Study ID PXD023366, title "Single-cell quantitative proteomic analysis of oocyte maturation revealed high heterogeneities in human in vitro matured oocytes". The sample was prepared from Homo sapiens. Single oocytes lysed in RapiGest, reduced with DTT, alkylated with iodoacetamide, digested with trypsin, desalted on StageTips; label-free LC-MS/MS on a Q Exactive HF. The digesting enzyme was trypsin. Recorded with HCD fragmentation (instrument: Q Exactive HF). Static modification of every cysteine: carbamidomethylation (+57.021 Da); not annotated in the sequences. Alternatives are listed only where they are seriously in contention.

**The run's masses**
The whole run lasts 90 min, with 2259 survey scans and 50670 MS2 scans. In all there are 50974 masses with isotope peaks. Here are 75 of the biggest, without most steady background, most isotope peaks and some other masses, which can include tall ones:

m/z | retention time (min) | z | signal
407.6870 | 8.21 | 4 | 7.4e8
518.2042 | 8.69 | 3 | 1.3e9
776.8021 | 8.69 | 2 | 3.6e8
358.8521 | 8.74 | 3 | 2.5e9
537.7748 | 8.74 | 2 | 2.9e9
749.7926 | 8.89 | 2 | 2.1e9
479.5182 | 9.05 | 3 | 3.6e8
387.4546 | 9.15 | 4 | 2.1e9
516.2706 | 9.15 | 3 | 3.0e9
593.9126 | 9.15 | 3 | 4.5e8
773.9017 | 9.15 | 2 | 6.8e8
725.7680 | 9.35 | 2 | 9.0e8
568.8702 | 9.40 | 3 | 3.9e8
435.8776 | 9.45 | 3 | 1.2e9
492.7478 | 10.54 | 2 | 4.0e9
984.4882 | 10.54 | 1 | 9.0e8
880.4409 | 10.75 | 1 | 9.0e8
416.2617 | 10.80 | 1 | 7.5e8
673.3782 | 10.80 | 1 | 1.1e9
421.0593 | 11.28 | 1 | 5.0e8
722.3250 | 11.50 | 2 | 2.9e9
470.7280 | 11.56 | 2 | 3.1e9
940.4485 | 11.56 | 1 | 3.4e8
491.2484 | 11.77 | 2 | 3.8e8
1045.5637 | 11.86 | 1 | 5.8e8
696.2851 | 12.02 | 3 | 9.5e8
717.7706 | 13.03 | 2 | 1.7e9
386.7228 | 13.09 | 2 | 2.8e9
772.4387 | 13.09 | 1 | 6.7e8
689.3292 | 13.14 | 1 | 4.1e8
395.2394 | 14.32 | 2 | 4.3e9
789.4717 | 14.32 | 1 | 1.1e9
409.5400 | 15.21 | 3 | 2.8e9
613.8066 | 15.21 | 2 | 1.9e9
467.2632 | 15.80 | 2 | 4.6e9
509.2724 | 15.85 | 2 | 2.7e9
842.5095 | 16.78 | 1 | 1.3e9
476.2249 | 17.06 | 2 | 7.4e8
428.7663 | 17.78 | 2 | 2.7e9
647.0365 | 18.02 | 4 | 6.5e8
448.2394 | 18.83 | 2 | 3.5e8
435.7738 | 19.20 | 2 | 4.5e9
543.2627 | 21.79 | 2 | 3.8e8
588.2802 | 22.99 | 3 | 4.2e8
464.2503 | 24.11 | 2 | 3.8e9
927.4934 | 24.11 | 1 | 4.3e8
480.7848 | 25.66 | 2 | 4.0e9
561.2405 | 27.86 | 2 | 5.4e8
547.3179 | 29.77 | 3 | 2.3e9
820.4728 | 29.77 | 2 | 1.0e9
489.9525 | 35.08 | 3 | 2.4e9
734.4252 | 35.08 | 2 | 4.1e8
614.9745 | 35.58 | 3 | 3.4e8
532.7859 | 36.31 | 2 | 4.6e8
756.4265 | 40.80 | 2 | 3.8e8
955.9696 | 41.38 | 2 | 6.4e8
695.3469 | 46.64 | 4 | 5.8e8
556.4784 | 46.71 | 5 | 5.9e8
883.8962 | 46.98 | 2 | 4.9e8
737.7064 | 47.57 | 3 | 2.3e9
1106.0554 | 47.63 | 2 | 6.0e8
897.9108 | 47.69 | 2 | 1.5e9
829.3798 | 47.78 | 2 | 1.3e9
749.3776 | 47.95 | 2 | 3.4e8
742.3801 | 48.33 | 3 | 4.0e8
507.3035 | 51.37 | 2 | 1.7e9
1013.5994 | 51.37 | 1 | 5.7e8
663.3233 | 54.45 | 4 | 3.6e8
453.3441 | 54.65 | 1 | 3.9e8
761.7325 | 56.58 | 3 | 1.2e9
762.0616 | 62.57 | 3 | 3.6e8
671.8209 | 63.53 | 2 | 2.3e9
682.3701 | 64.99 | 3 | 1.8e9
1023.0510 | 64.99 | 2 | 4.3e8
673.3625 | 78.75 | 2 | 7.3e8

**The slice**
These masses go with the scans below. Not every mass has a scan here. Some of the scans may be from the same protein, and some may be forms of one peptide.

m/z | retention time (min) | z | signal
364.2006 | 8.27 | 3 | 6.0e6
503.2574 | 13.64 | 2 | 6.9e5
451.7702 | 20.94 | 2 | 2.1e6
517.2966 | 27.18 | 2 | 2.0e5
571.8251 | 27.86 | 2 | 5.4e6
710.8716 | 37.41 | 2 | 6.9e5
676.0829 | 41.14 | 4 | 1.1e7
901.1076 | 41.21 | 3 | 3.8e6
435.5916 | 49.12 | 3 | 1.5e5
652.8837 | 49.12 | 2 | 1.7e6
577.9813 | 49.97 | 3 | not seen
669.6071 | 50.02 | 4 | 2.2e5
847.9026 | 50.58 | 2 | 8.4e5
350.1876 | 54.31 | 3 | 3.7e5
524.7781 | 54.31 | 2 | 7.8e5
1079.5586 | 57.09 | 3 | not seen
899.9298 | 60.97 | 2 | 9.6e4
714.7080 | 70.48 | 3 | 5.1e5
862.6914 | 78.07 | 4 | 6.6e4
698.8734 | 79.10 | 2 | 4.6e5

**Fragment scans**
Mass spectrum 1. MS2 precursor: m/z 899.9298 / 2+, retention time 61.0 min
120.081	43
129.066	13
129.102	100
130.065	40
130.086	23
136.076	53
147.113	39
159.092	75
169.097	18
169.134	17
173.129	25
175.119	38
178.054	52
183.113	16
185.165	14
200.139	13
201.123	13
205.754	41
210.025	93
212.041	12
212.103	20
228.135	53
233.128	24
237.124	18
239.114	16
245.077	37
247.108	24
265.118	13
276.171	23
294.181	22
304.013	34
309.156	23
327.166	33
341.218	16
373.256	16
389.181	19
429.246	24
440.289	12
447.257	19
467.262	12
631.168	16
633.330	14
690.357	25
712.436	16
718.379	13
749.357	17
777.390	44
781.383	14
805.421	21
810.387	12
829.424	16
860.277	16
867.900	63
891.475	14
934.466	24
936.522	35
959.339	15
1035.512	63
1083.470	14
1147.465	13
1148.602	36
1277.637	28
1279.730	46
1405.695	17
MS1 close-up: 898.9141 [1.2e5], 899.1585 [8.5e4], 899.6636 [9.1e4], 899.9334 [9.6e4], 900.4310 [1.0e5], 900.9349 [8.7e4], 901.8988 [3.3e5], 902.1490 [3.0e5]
First choice: YTEGAELTESVMDVVR
Probability correct: 0.99
Competing matches: none found
Source protein: Tubulin beta 8B (TUBB8B, A6NNZ2)
Identified fragments: y1 (175.12); y3 (373.26); y7 (805.42); y8 (934.47); y9 (1035.51); y10 (1148.60); y11 (1277.64); y13 (1405.70); b2 (265.12); b2-H2O (247.11); a2 (237.12); imm Y (136.08)

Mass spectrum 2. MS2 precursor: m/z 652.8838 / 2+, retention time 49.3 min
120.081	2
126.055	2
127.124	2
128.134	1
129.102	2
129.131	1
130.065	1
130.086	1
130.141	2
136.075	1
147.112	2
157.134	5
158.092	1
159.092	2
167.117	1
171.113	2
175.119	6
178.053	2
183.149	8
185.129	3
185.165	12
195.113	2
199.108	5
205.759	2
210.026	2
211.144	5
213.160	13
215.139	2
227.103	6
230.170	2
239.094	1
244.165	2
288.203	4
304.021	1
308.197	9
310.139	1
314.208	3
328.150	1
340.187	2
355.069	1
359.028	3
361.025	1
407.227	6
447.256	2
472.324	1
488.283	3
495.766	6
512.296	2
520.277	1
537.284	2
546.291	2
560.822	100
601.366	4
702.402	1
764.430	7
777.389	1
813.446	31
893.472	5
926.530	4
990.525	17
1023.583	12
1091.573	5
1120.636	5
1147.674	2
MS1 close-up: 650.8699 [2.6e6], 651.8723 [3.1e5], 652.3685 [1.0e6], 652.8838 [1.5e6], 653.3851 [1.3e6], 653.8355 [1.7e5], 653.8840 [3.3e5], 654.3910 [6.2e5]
First choice: AIPPIPDEVVVR
Probability correct: 0.99
Competing matches: none found
Source protein: Transducin-like enhancer protein 7 (TLE7, A0A1W2PR48)
Identified fragments: y1 (175.12); y4 (472.32); y5 (601.37); y7 (813.45); y7²⁺ (407.23); y8 (926.53); y9 (1023.58); y9²⁺ (512.30); y10 (1120.64); y10²⁺ (560.82); b2 (185.13); y1-NH3 (158.09); b2-H2O (167.12); a2 (157.13); IP-CO internal (183.15); PP internal (195.11); IP internal (211.14); IPP internal (308.20); PPIPD internal (520.28)
Looks chimeric with: VLTPELYAELR, charge 2, m/z 652.37; its peaks: b2 (213.16); y2 (288.20); b3 (314.21); y4 (488.28); y6 (764.43); y7 (893.47); y8 (990.53); y9 (1091.57)

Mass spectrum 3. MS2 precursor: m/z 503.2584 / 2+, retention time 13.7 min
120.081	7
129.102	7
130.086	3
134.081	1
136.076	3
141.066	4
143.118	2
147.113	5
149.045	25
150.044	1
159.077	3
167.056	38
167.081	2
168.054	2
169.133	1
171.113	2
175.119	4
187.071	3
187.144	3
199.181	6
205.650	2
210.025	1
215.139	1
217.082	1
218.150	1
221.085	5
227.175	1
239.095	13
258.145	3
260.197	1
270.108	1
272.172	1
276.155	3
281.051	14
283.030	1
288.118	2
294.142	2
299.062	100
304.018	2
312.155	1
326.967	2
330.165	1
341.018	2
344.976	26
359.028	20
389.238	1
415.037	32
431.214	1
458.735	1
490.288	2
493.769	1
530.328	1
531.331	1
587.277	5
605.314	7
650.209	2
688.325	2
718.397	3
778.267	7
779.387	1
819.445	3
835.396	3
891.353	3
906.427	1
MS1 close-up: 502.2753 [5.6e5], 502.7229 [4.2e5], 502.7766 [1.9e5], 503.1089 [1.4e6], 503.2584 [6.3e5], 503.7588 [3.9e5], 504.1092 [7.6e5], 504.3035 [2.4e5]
First choice: ADTIDTIEK
Probability correct: 0.90
Competing matches: none found
Source protein: Ubiquitin carboxyl-terminal hydrolase 15 (USP15, Q9Y4E8)
Identified fragments: y1 (147.11); y2 (276.16); y3 (389.24); y4 (490.29); y5 (605.31); y6 (718.40); y7 (819.45); b2 (187.07); b3 (288.12); y1-H2O (129.10); y1-NH3 (130.09); y2-H2O (258.15); y8-H2O²⁺ (458.74); b3-H2O (270.11); a2 (159.08)

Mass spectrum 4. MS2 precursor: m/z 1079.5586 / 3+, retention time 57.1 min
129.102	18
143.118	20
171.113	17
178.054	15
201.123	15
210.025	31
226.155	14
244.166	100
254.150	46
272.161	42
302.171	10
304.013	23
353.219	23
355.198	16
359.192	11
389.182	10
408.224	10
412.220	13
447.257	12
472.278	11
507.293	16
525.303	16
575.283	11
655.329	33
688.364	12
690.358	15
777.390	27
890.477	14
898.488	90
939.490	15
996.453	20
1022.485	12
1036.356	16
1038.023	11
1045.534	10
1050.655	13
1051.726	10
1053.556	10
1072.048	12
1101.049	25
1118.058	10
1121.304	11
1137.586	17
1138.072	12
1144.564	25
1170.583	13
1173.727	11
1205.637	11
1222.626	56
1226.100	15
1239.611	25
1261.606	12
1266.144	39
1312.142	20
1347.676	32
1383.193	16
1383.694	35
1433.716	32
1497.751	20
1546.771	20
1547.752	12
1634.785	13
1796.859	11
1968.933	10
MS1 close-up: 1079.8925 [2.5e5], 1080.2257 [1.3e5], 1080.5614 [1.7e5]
First choice: GITVTAYSPLGSPDRPWAKPEDPSLLEDPK
Probability correct: 0.90
Competing matches: none found
Source protein: Aldo-keto reductase family 1 member B10 (AKR1B10, O60218) (or a close relative)
Identified fragments: y2 (244.17); y3 (359.19); y8 (898.49); y11 (1239.61); y16²⁺ (939.49); y18²⁺ (1045.53); y22²⁺ (1222.63); y23²⁺ (1266.14); y24²⁺ (1347.68); y25²⁺ (1383.19); y26²⁺ (1433.72); b2 (171.11); b3 (272.16); b5 (472.28); y1-H2O (129.10); y2-H2O (226.16); b3-H2O (254.15); b4-H2O (353.22); b6-H2O (525.30); b7-H2O (688.36); a2 (143.12); TV internal (201.12); TVT internal (302.17); KPE internal (355.20); PSLLED internal (655.33); y25²⁺ M+1 (1383.69)

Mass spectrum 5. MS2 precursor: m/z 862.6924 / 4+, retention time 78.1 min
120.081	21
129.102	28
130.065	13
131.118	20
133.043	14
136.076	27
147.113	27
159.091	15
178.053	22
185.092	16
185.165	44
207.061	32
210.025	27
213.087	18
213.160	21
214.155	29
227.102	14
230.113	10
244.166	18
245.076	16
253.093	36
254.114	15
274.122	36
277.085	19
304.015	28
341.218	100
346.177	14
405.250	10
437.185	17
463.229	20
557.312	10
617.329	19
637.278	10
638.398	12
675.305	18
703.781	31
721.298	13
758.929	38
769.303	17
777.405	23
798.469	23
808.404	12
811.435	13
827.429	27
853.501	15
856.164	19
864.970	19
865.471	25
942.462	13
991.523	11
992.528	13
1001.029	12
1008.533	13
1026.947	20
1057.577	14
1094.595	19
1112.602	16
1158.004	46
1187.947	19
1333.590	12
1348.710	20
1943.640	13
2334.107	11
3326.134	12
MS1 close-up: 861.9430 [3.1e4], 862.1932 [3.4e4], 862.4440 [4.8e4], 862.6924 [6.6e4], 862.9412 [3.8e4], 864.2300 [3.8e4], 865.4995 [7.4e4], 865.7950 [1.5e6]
First choice: HDPLPDPLKVPPPLPDPSSICMVDPEM[Oxidation]LPPK picked at isotope +3
Probability correct: 0.85
Competing matches: HDPLPDPLKVPPPLPDPSSICM[Oxidation]VDPEMLPPK picked at isotope +3 (confidence 0.05)
Same sequence; the site is what is uncertain.
Source protein: Microtubule-associated protein 1S (MAP1S, Q66K74)
Identified fragments for the first candidate: y1 (147.11); y2 (244.17); y3 (341.22); y7 (827.43); y8 (942.46); b2 (253.09); b4 (463.23); b6 (675.31); b10 (1112.60); b14²⁺ (758.93); b16²⁺ (864.97); y1-H2O (129.10); b10-H2O (1094.60); b19-H2O²⁺ (991.52); PPPL internal (405.25); PPPLPD internal (617.33); imm C(cam) (133.04); b16²⁺ M+1 (865.47)

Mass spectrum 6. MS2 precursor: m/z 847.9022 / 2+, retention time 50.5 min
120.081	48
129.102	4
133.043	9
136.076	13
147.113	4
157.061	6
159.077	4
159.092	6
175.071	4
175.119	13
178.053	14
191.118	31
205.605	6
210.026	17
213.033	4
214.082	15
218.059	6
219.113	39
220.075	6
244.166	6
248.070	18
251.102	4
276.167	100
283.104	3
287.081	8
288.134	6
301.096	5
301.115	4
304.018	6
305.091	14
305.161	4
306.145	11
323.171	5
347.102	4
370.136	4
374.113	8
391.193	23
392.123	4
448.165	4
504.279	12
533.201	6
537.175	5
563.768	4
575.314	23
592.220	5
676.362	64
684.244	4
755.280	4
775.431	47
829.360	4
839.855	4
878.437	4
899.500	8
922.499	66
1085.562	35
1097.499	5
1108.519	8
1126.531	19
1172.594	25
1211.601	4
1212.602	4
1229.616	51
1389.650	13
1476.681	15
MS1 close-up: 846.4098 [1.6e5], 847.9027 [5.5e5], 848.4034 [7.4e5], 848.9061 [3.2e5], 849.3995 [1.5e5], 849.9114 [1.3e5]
First choice: FASCGSYFVTAIDTR
Probability correct: 0.99
Competing matches: none found
Source protein: Transducin-like enhancer protein 7 (TLE7, A0A1W2PR48)
Identified fragments: y1 (175.12); y2 (276.17); y3 (391.19); y4 (504.28); y5 (575.31); y6 (676.36); y7 (775.43); y8 (922.50); y9 (1085.56); y10 (1172.59); y11 (1229.62); y12 (1389.65); y13 (1476.68); b2 (219.11); b3 (306.15); y11-H2O (1211.60); b3-H2O (288.13); b4-H2O (448.17); b6-H2O (592.22); b7-H2O (755.28); a2 (191.12); AS internal (159.08); CG internal (218.06); SC-CO internal (220.08); SC internal (248.07); SY internal (251.10); SCG-H2O internal (287.08); SCG internal (305.09); SCGS internal (392.12); imm F (120.08); imm C(cam) (133.04); imm Y (136.08); y11-H2O M+1 (1212.60)

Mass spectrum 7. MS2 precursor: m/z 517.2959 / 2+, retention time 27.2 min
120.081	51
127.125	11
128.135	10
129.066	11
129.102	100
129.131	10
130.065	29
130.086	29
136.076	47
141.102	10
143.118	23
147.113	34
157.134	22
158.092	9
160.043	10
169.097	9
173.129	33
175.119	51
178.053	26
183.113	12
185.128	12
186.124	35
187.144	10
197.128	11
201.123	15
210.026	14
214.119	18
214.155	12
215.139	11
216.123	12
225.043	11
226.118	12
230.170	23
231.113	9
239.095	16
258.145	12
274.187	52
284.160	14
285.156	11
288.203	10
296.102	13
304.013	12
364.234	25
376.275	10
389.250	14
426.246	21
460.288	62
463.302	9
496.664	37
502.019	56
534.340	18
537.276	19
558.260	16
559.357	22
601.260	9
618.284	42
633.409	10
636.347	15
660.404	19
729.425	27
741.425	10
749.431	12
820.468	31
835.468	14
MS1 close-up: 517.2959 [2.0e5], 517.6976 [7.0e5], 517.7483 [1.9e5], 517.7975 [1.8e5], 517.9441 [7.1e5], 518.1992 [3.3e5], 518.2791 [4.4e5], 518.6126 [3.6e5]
First choice: NVALLAYNR
Probability correct: 0.98
Competing matches: none found
Source protein: Prenylcysteine oxidase 1-like (PCYOX1L, Q8NBM8)
Identified fragments: y1 (175.12); y5 (636.35); y6 (749.43); y7 (820.47); b2 (214.12); b3 (285.16); y1-NH3 (158.09); a2 (186.12); imm Y (136.08)

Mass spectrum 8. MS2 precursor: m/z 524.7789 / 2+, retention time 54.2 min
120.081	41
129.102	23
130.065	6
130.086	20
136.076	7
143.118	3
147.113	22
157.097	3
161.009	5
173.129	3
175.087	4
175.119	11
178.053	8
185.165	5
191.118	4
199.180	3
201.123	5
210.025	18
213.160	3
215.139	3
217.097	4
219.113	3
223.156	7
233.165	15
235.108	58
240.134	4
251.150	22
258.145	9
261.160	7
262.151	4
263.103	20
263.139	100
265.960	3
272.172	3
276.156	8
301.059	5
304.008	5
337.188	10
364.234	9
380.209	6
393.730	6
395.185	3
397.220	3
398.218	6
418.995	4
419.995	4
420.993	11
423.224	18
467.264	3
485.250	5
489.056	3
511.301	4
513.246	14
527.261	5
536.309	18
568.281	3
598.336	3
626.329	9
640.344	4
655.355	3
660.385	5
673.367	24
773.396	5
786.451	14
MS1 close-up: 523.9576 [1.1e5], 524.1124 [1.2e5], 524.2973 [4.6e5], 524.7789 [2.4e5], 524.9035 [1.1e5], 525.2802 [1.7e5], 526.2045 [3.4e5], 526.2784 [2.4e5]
First choice: DFLHLFEK
Probability correct: 0.99
Competing matches: none found
Source protein: GTP-binding protein 10 (GTPBP10, A4D1E9)
Identified fragments: y1 (147.11); y2 (276.16); y3 (423.22); y4 (536.31); y5 (673.37); y5²⁺ (337.19); y6 (786.45); y6²⁺ (393.73); y7²⁺ (467.26); b2 (263.10); b4 (513.25); b5 (626.33); b6 (773.40); y1-H2O (129.10); y1-NH3 (130.09); y2-H2O (258.15); y5-H2O (655.36); a2 (235.11); a4 (485.25); a5 (598.34); LH-CO internal (223.16); FL-CO internal (233.17); LH internal (251.15); FL internal (261.16); LHL internal (364.23); FLH internal (398.22); FLHL internal (511.30); HLFE internal (527.26); imm F (120.08)

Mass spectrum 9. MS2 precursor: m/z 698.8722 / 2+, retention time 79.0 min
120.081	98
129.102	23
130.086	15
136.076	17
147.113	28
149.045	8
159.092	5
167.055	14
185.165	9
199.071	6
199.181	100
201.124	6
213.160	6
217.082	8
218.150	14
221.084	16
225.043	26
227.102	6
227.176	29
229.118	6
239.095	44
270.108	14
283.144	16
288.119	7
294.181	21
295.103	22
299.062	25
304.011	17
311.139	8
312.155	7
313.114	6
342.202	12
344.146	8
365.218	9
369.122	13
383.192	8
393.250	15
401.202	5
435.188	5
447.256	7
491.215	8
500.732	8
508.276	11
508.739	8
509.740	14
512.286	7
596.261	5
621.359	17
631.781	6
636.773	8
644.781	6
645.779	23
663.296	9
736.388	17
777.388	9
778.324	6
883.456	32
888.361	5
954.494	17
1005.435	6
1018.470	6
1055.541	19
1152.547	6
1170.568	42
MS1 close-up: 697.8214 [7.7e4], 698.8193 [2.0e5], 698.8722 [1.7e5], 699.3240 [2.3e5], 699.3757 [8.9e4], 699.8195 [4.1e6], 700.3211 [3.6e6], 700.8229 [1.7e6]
First choice: LLDTAFDLDVFK
Probability correct: 0.99
Competing matches: none found
Source protein: 2-oxoglutarate dehydrogenase complex component E1 (OGDH, Q02218)
Identified fragments: y1 (147.11); y2 (294.18); y3 (393.25); y4 (508.28); y5 (621.36); y6 (736.39); y7 (883.46); y8 (954.49); y9 (1055.54); y10 (1170.57); b2 (227.18); b3 (342.20); y1-H2O (129.10); y1-NH3 (130.09); y10-H2O (1152.55); a2 (199.18); DT-H2O internal (199.07); LD-CO internal (201.12); DT internal (217.08); LD internal (229.12); DTA-H2O internal (270.11); DTA internal (288.12); DLD internal (344.15); LDTA internal (401.20); DTAF internal (435.19); FDLD internal (491.22); imm F (120.08)

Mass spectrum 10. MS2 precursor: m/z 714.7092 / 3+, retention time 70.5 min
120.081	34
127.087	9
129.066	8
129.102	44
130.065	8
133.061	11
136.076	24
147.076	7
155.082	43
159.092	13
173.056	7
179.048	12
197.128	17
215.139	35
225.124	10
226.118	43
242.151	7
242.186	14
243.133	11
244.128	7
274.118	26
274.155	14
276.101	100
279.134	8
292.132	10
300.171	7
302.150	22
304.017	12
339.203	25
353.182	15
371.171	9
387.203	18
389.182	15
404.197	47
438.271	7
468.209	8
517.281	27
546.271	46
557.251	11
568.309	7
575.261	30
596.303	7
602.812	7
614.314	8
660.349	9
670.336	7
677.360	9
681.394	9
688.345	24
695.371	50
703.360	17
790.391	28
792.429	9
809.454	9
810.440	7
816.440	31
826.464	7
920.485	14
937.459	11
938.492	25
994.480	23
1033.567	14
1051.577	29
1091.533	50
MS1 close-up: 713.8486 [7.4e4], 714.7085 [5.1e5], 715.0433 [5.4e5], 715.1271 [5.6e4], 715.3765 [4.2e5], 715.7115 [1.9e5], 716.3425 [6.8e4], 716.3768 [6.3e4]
First choice: ELQDKVPQLPGFSWIKPC
Probability correct: 0.99
Competing matches: none found
Source protein: Arginase-2, mitochondrial (ARG2, P78540)
Identified fragments: y1 (179.05); y2 (276.10); y3 (404.20); y4 (517.28); y5 (703.36); y6 (790.39); y7 (937.46); y8 (994.48); y9 (1091.53); y9²⁺ (546.27); y10²⁺ (602.81); b2 (243.13); b5 (614.31); b7 (810.44); b8 (938.49); b9 (1051.58); b2-H2O (225.12); b3-H2O (353.18); b4-H2O (468.21); b5-H2O (596.30); b6-H2O (695.37); b7-H2O (792.43); b8-H2O (920.49); b9-H2O (1033.57); a2 (215.14); PG-CO internal (127.09); PG internal (155.08); VP internal (197.13); PQ internal (226.12); LQ internal (242.15); IK internal (242.19); DK internal (244.13); SW internal (274.12); GFS internal (292.13); WI internal (300.17); PGF internal (302.15); PQL internal (339.20); SWI internal (387.20); PGFS internal (389.18); VPQL internal (438.27); PGFSW internal (575.26); PGFSWI internal (688.35); imm F (120.08); imm W (159.09)

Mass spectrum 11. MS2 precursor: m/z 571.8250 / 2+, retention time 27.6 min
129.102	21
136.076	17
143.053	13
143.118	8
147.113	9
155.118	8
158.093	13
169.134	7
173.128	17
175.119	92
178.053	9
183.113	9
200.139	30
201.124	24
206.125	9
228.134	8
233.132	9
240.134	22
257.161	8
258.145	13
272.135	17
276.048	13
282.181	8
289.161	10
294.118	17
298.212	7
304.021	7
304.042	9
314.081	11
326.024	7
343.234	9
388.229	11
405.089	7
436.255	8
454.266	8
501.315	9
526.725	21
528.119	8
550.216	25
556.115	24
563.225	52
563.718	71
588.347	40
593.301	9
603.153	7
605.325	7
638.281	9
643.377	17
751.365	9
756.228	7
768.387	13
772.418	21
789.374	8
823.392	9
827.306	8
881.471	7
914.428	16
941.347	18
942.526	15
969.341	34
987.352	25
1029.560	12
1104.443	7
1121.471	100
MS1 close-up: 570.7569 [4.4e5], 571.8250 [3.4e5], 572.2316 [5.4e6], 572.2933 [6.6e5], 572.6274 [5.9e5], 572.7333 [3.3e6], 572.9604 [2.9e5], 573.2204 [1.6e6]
First choice: LSGLEAPSLQK
Probability correct: 0.85
Competing matches: something else (confidence 0.15)
Source protein: Transducin-like enhancer protein 7 (TLE7, A0A1W2PR48)
Identified fragments: y1 (147.11); y6 (643.38); y7 (772.42); y9 (942.53); y10 (1029.56); b2 (201.12); b3 (258.15); y1-H2O (129.10); y2-H2O (257.16); b2-H2O (183.11); b3-H2O (240.13); a2 (173.13)

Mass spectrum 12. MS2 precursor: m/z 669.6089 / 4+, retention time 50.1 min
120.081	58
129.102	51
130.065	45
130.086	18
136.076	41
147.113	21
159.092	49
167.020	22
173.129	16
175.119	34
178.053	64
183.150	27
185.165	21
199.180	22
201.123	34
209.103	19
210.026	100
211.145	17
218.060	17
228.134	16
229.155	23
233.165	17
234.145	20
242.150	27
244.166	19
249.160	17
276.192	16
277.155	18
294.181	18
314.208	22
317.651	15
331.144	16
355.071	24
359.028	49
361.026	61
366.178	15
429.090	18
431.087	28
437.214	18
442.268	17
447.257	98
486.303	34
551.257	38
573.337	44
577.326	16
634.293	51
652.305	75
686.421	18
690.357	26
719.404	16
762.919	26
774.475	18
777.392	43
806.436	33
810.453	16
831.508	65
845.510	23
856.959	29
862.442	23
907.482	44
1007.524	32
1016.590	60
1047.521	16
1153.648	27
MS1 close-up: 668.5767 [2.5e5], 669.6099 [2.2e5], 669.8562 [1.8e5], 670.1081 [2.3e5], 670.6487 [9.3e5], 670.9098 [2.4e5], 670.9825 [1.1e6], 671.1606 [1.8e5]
First choice: HADINTPLTTSSGNLHGQPVSFLLR
Probability correct: 0.99
Competing matches: none found
Source protein: Arginase-2, mitochondrial (ARG2, P78540)
Identified fragments: y1 (175.12); y7 (831.51); y9 (1016.59); y10 (1153.65); y10²⁺ (577.33); y13²⁺ (719.40); y14²⁺ (762.92); y15²⁺ (806.44); y16²⁺ (856.96); y17²⁺ (907.48); b2 (209.10); b4 (437.21); b5 (551.26); b6 (652.31); b8 (862.44); b6-H2O (634.29); b6-H2O²⁺ (317.65); b7-H2O²⁺ (366.18); imm F (120.08)

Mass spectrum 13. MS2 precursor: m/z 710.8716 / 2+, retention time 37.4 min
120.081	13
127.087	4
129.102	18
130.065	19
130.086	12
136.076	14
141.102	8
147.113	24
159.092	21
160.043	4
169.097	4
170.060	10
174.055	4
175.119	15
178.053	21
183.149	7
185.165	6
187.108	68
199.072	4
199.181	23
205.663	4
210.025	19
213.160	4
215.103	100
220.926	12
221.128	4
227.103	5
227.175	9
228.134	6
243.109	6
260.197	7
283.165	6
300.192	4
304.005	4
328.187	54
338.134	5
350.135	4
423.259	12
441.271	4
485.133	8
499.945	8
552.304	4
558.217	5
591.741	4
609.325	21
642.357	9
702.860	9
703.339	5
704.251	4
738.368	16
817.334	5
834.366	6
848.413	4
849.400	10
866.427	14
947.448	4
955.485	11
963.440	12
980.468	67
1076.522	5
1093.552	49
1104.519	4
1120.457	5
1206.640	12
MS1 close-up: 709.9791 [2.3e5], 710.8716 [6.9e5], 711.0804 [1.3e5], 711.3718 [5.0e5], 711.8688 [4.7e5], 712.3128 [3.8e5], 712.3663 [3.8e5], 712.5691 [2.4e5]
First choice: DVIINQEGEYIK
Probability correct: 0.99
Competing matches: none found
Source protein: Echinoderm microtubule-associated protein-like 4 (EML4, Q9HC35)
Identified fragments: y1 (147.11); y2 (260.20); y3 (423.26); y4 (552.30); y5 (609.33); y6 (738.37); y7 (866.43); y8 (980.47); y9 (1093.55); y10 (1206.64); b2 (215.10); b3 (328.19); b4 (441.27); y1-H2O (129.10); y1-NH3 (130.09); y7-H2O (848.41); y7-NH3 (849.40); y8-NH3 (963.44); y9-NH3 (1076.52); a2 (187.11); a3 (300.19); VI-CO internal (185.17); II-CO internal (199.18); VI internal (213.16); II internal (227.18); IN internal (228.13); NQ internal (243.11); GEY internal (350.14); imm Y (136.08)

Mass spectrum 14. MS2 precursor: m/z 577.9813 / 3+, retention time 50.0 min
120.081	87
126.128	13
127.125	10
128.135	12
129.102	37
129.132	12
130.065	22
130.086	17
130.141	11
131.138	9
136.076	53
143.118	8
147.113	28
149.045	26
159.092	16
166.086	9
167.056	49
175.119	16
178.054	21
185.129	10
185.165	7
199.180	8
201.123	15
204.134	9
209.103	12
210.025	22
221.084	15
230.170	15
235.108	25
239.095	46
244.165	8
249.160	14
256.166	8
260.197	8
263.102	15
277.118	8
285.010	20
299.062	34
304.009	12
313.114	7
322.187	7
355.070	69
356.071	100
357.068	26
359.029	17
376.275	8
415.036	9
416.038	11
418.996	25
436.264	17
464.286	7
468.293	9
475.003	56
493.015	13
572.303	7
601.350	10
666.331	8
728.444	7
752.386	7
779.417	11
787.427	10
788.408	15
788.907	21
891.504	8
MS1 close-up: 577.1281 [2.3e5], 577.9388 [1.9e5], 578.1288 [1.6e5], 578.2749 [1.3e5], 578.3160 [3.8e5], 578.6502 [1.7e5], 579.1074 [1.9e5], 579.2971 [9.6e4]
First choice: LYQHAVEYFLHAIK
Probability correct: 0.90
Competing matches: none found
Source protein: Vacuolar protein sorting-associated protein 4A (VPS4A, Q9UN37)
Identified fragments: y1 (147.11); y2 (260.20); y4 (468.29); y6 (728.44); y7 (891.50); y1-H2O (129.10); y1-NH3 (130.09); a2 (249.16); precursor-NH3³⁺ (572.30); imm F (120.08); imm Y (136.08)

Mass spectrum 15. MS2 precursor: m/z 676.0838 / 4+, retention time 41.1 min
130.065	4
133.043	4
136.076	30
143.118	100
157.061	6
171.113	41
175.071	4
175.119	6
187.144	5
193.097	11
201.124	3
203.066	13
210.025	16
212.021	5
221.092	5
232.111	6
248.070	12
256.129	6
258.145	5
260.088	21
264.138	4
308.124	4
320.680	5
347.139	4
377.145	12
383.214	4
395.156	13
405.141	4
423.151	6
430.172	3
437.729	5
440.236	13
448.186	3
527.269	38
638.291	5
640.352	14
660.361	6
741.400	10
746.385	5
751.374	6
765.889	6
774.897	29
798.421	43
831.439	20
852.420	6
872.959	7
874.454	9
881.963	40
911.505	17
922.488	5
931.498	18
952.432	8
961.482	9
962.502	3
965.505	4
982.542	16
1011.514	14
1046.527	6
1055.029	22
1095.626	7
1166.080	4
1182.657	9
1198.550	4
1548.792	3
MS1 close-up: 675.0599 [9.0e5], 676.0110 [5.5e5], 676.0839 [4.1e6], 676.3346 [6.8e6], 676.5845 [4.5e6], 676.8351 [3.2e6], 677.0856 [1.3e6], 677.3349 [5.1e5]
First choice: AVSDGYSCVTLGGDHSLAIGTISGHAR
Probability correct: 0.99
Competing matches: none found
Source protein: Arginase-2, mitochondrial (ARG2, P78540)
Identified fragments: y1 (175.12); y3 (383.21); y4 (440.24); y5 (527.27); y5²⁺ (264.14); y6 (640.35); y6²⁺ (320.68); y7 (741.40); y8 (798.42); y9 (911.51); y10 (982.54); y11 (1095.63); y12 (1182.66); y13²⁺ (660.36); y15²⁺ (746.39); y16 (1548.79); y16²⁺ (774.90); y17²⁺ (831.44); y18²⁺ (881.96); y19²⁺ (931.50); y20²⁺ (1011.51); y21²⁺ (1055.03); b2 (171.11); b3 (258.15); y16-H2O²⁺ (765.89); y18-H2O²⁺ (872.96); y19-H2O²⁺ (922.49); a2 (143.12); SD-CO internal (175.07); GY-CO internal (193.10); VT internal (201.12); SD internal (203.07); GY internal (221.09); SC internal (248.07); SDG internal (260.09); GYS internal (308.12); SCV internal (347.14); SDGY internal (423.15); SCVT internal (448.19); imm C(cam) (133.04); imm Y (136.08)

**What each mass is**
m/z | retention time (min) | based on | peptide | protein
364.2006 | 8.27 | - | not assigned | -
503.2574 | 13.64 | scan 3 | ADTIDTIEK | USP15
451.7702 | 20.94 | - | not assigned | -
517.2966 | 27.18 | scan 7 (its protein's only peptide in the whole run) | NVALLAYNR | PCYOX1L (rests on one peptide)
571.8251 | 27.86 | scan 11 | LSGLEAPSLQK | TLE7
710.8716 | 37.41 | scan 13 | DVIINQEGEYIK | EML4
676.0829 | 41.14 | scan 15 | AVSDGYSCVTLGGDHSLAIGTISGHAR | ARG2
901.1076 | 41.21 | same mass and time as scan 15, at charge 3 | AVSDGYSCVTLGGDHSLAIGTISGHAR | ARG2
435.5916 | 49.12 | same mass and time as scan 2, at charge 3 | AIPPIPDEVVVR | TLE7
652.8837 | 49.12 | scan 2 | AIPPIPDEVVVR | TLE7
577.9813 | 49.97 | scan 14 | LYQHAVEYFLHAIK | VPS4A
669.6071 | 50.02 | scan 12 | HADINTPLTTSSGNLHGQPVSFLLR | ARG2
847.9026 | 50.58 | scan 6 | FASCGSYFVTAIDTR | TLE7
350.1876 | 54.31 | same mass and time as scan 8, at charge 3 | DFLHLFEK | GTPBP10
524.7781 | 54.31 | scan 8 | DFLHLFEK | GTPBP10
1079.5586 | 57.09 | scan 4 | GITVTAYSPLGSPDRPWAKPEDPSLLEDPK | AKR1B10 (or a close relative)
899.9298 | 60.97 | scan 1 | YTEGAELTESVMDVVR | TUBB8B
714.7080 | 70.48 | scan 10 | ELQDKVPQLPGFSWIKPC | ARG2
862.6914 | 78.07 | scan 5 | HDPLPDPLKVPPPLPDPSSICMVDPEM[Oxidation]LPPK picked at isotope +3 (site uncertain) | MAP1S
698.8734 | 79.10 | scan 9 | LLDTAFDLDVFK | OGDH

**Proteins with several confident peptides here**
- Scans 2, 6 and 11: 3 peptides of Transducin-like enhancer protein 7 (TLE7, A0A1W2PR48). These scans cover residues 130-141 and 379-404 of its 441 residues.
- Scans 10, 12 and 15: 3 peptides of Arginase-2, mitochondrial (ARG2, P78540). These scans cover residues 106-132 and 145-187 of its 354 residues.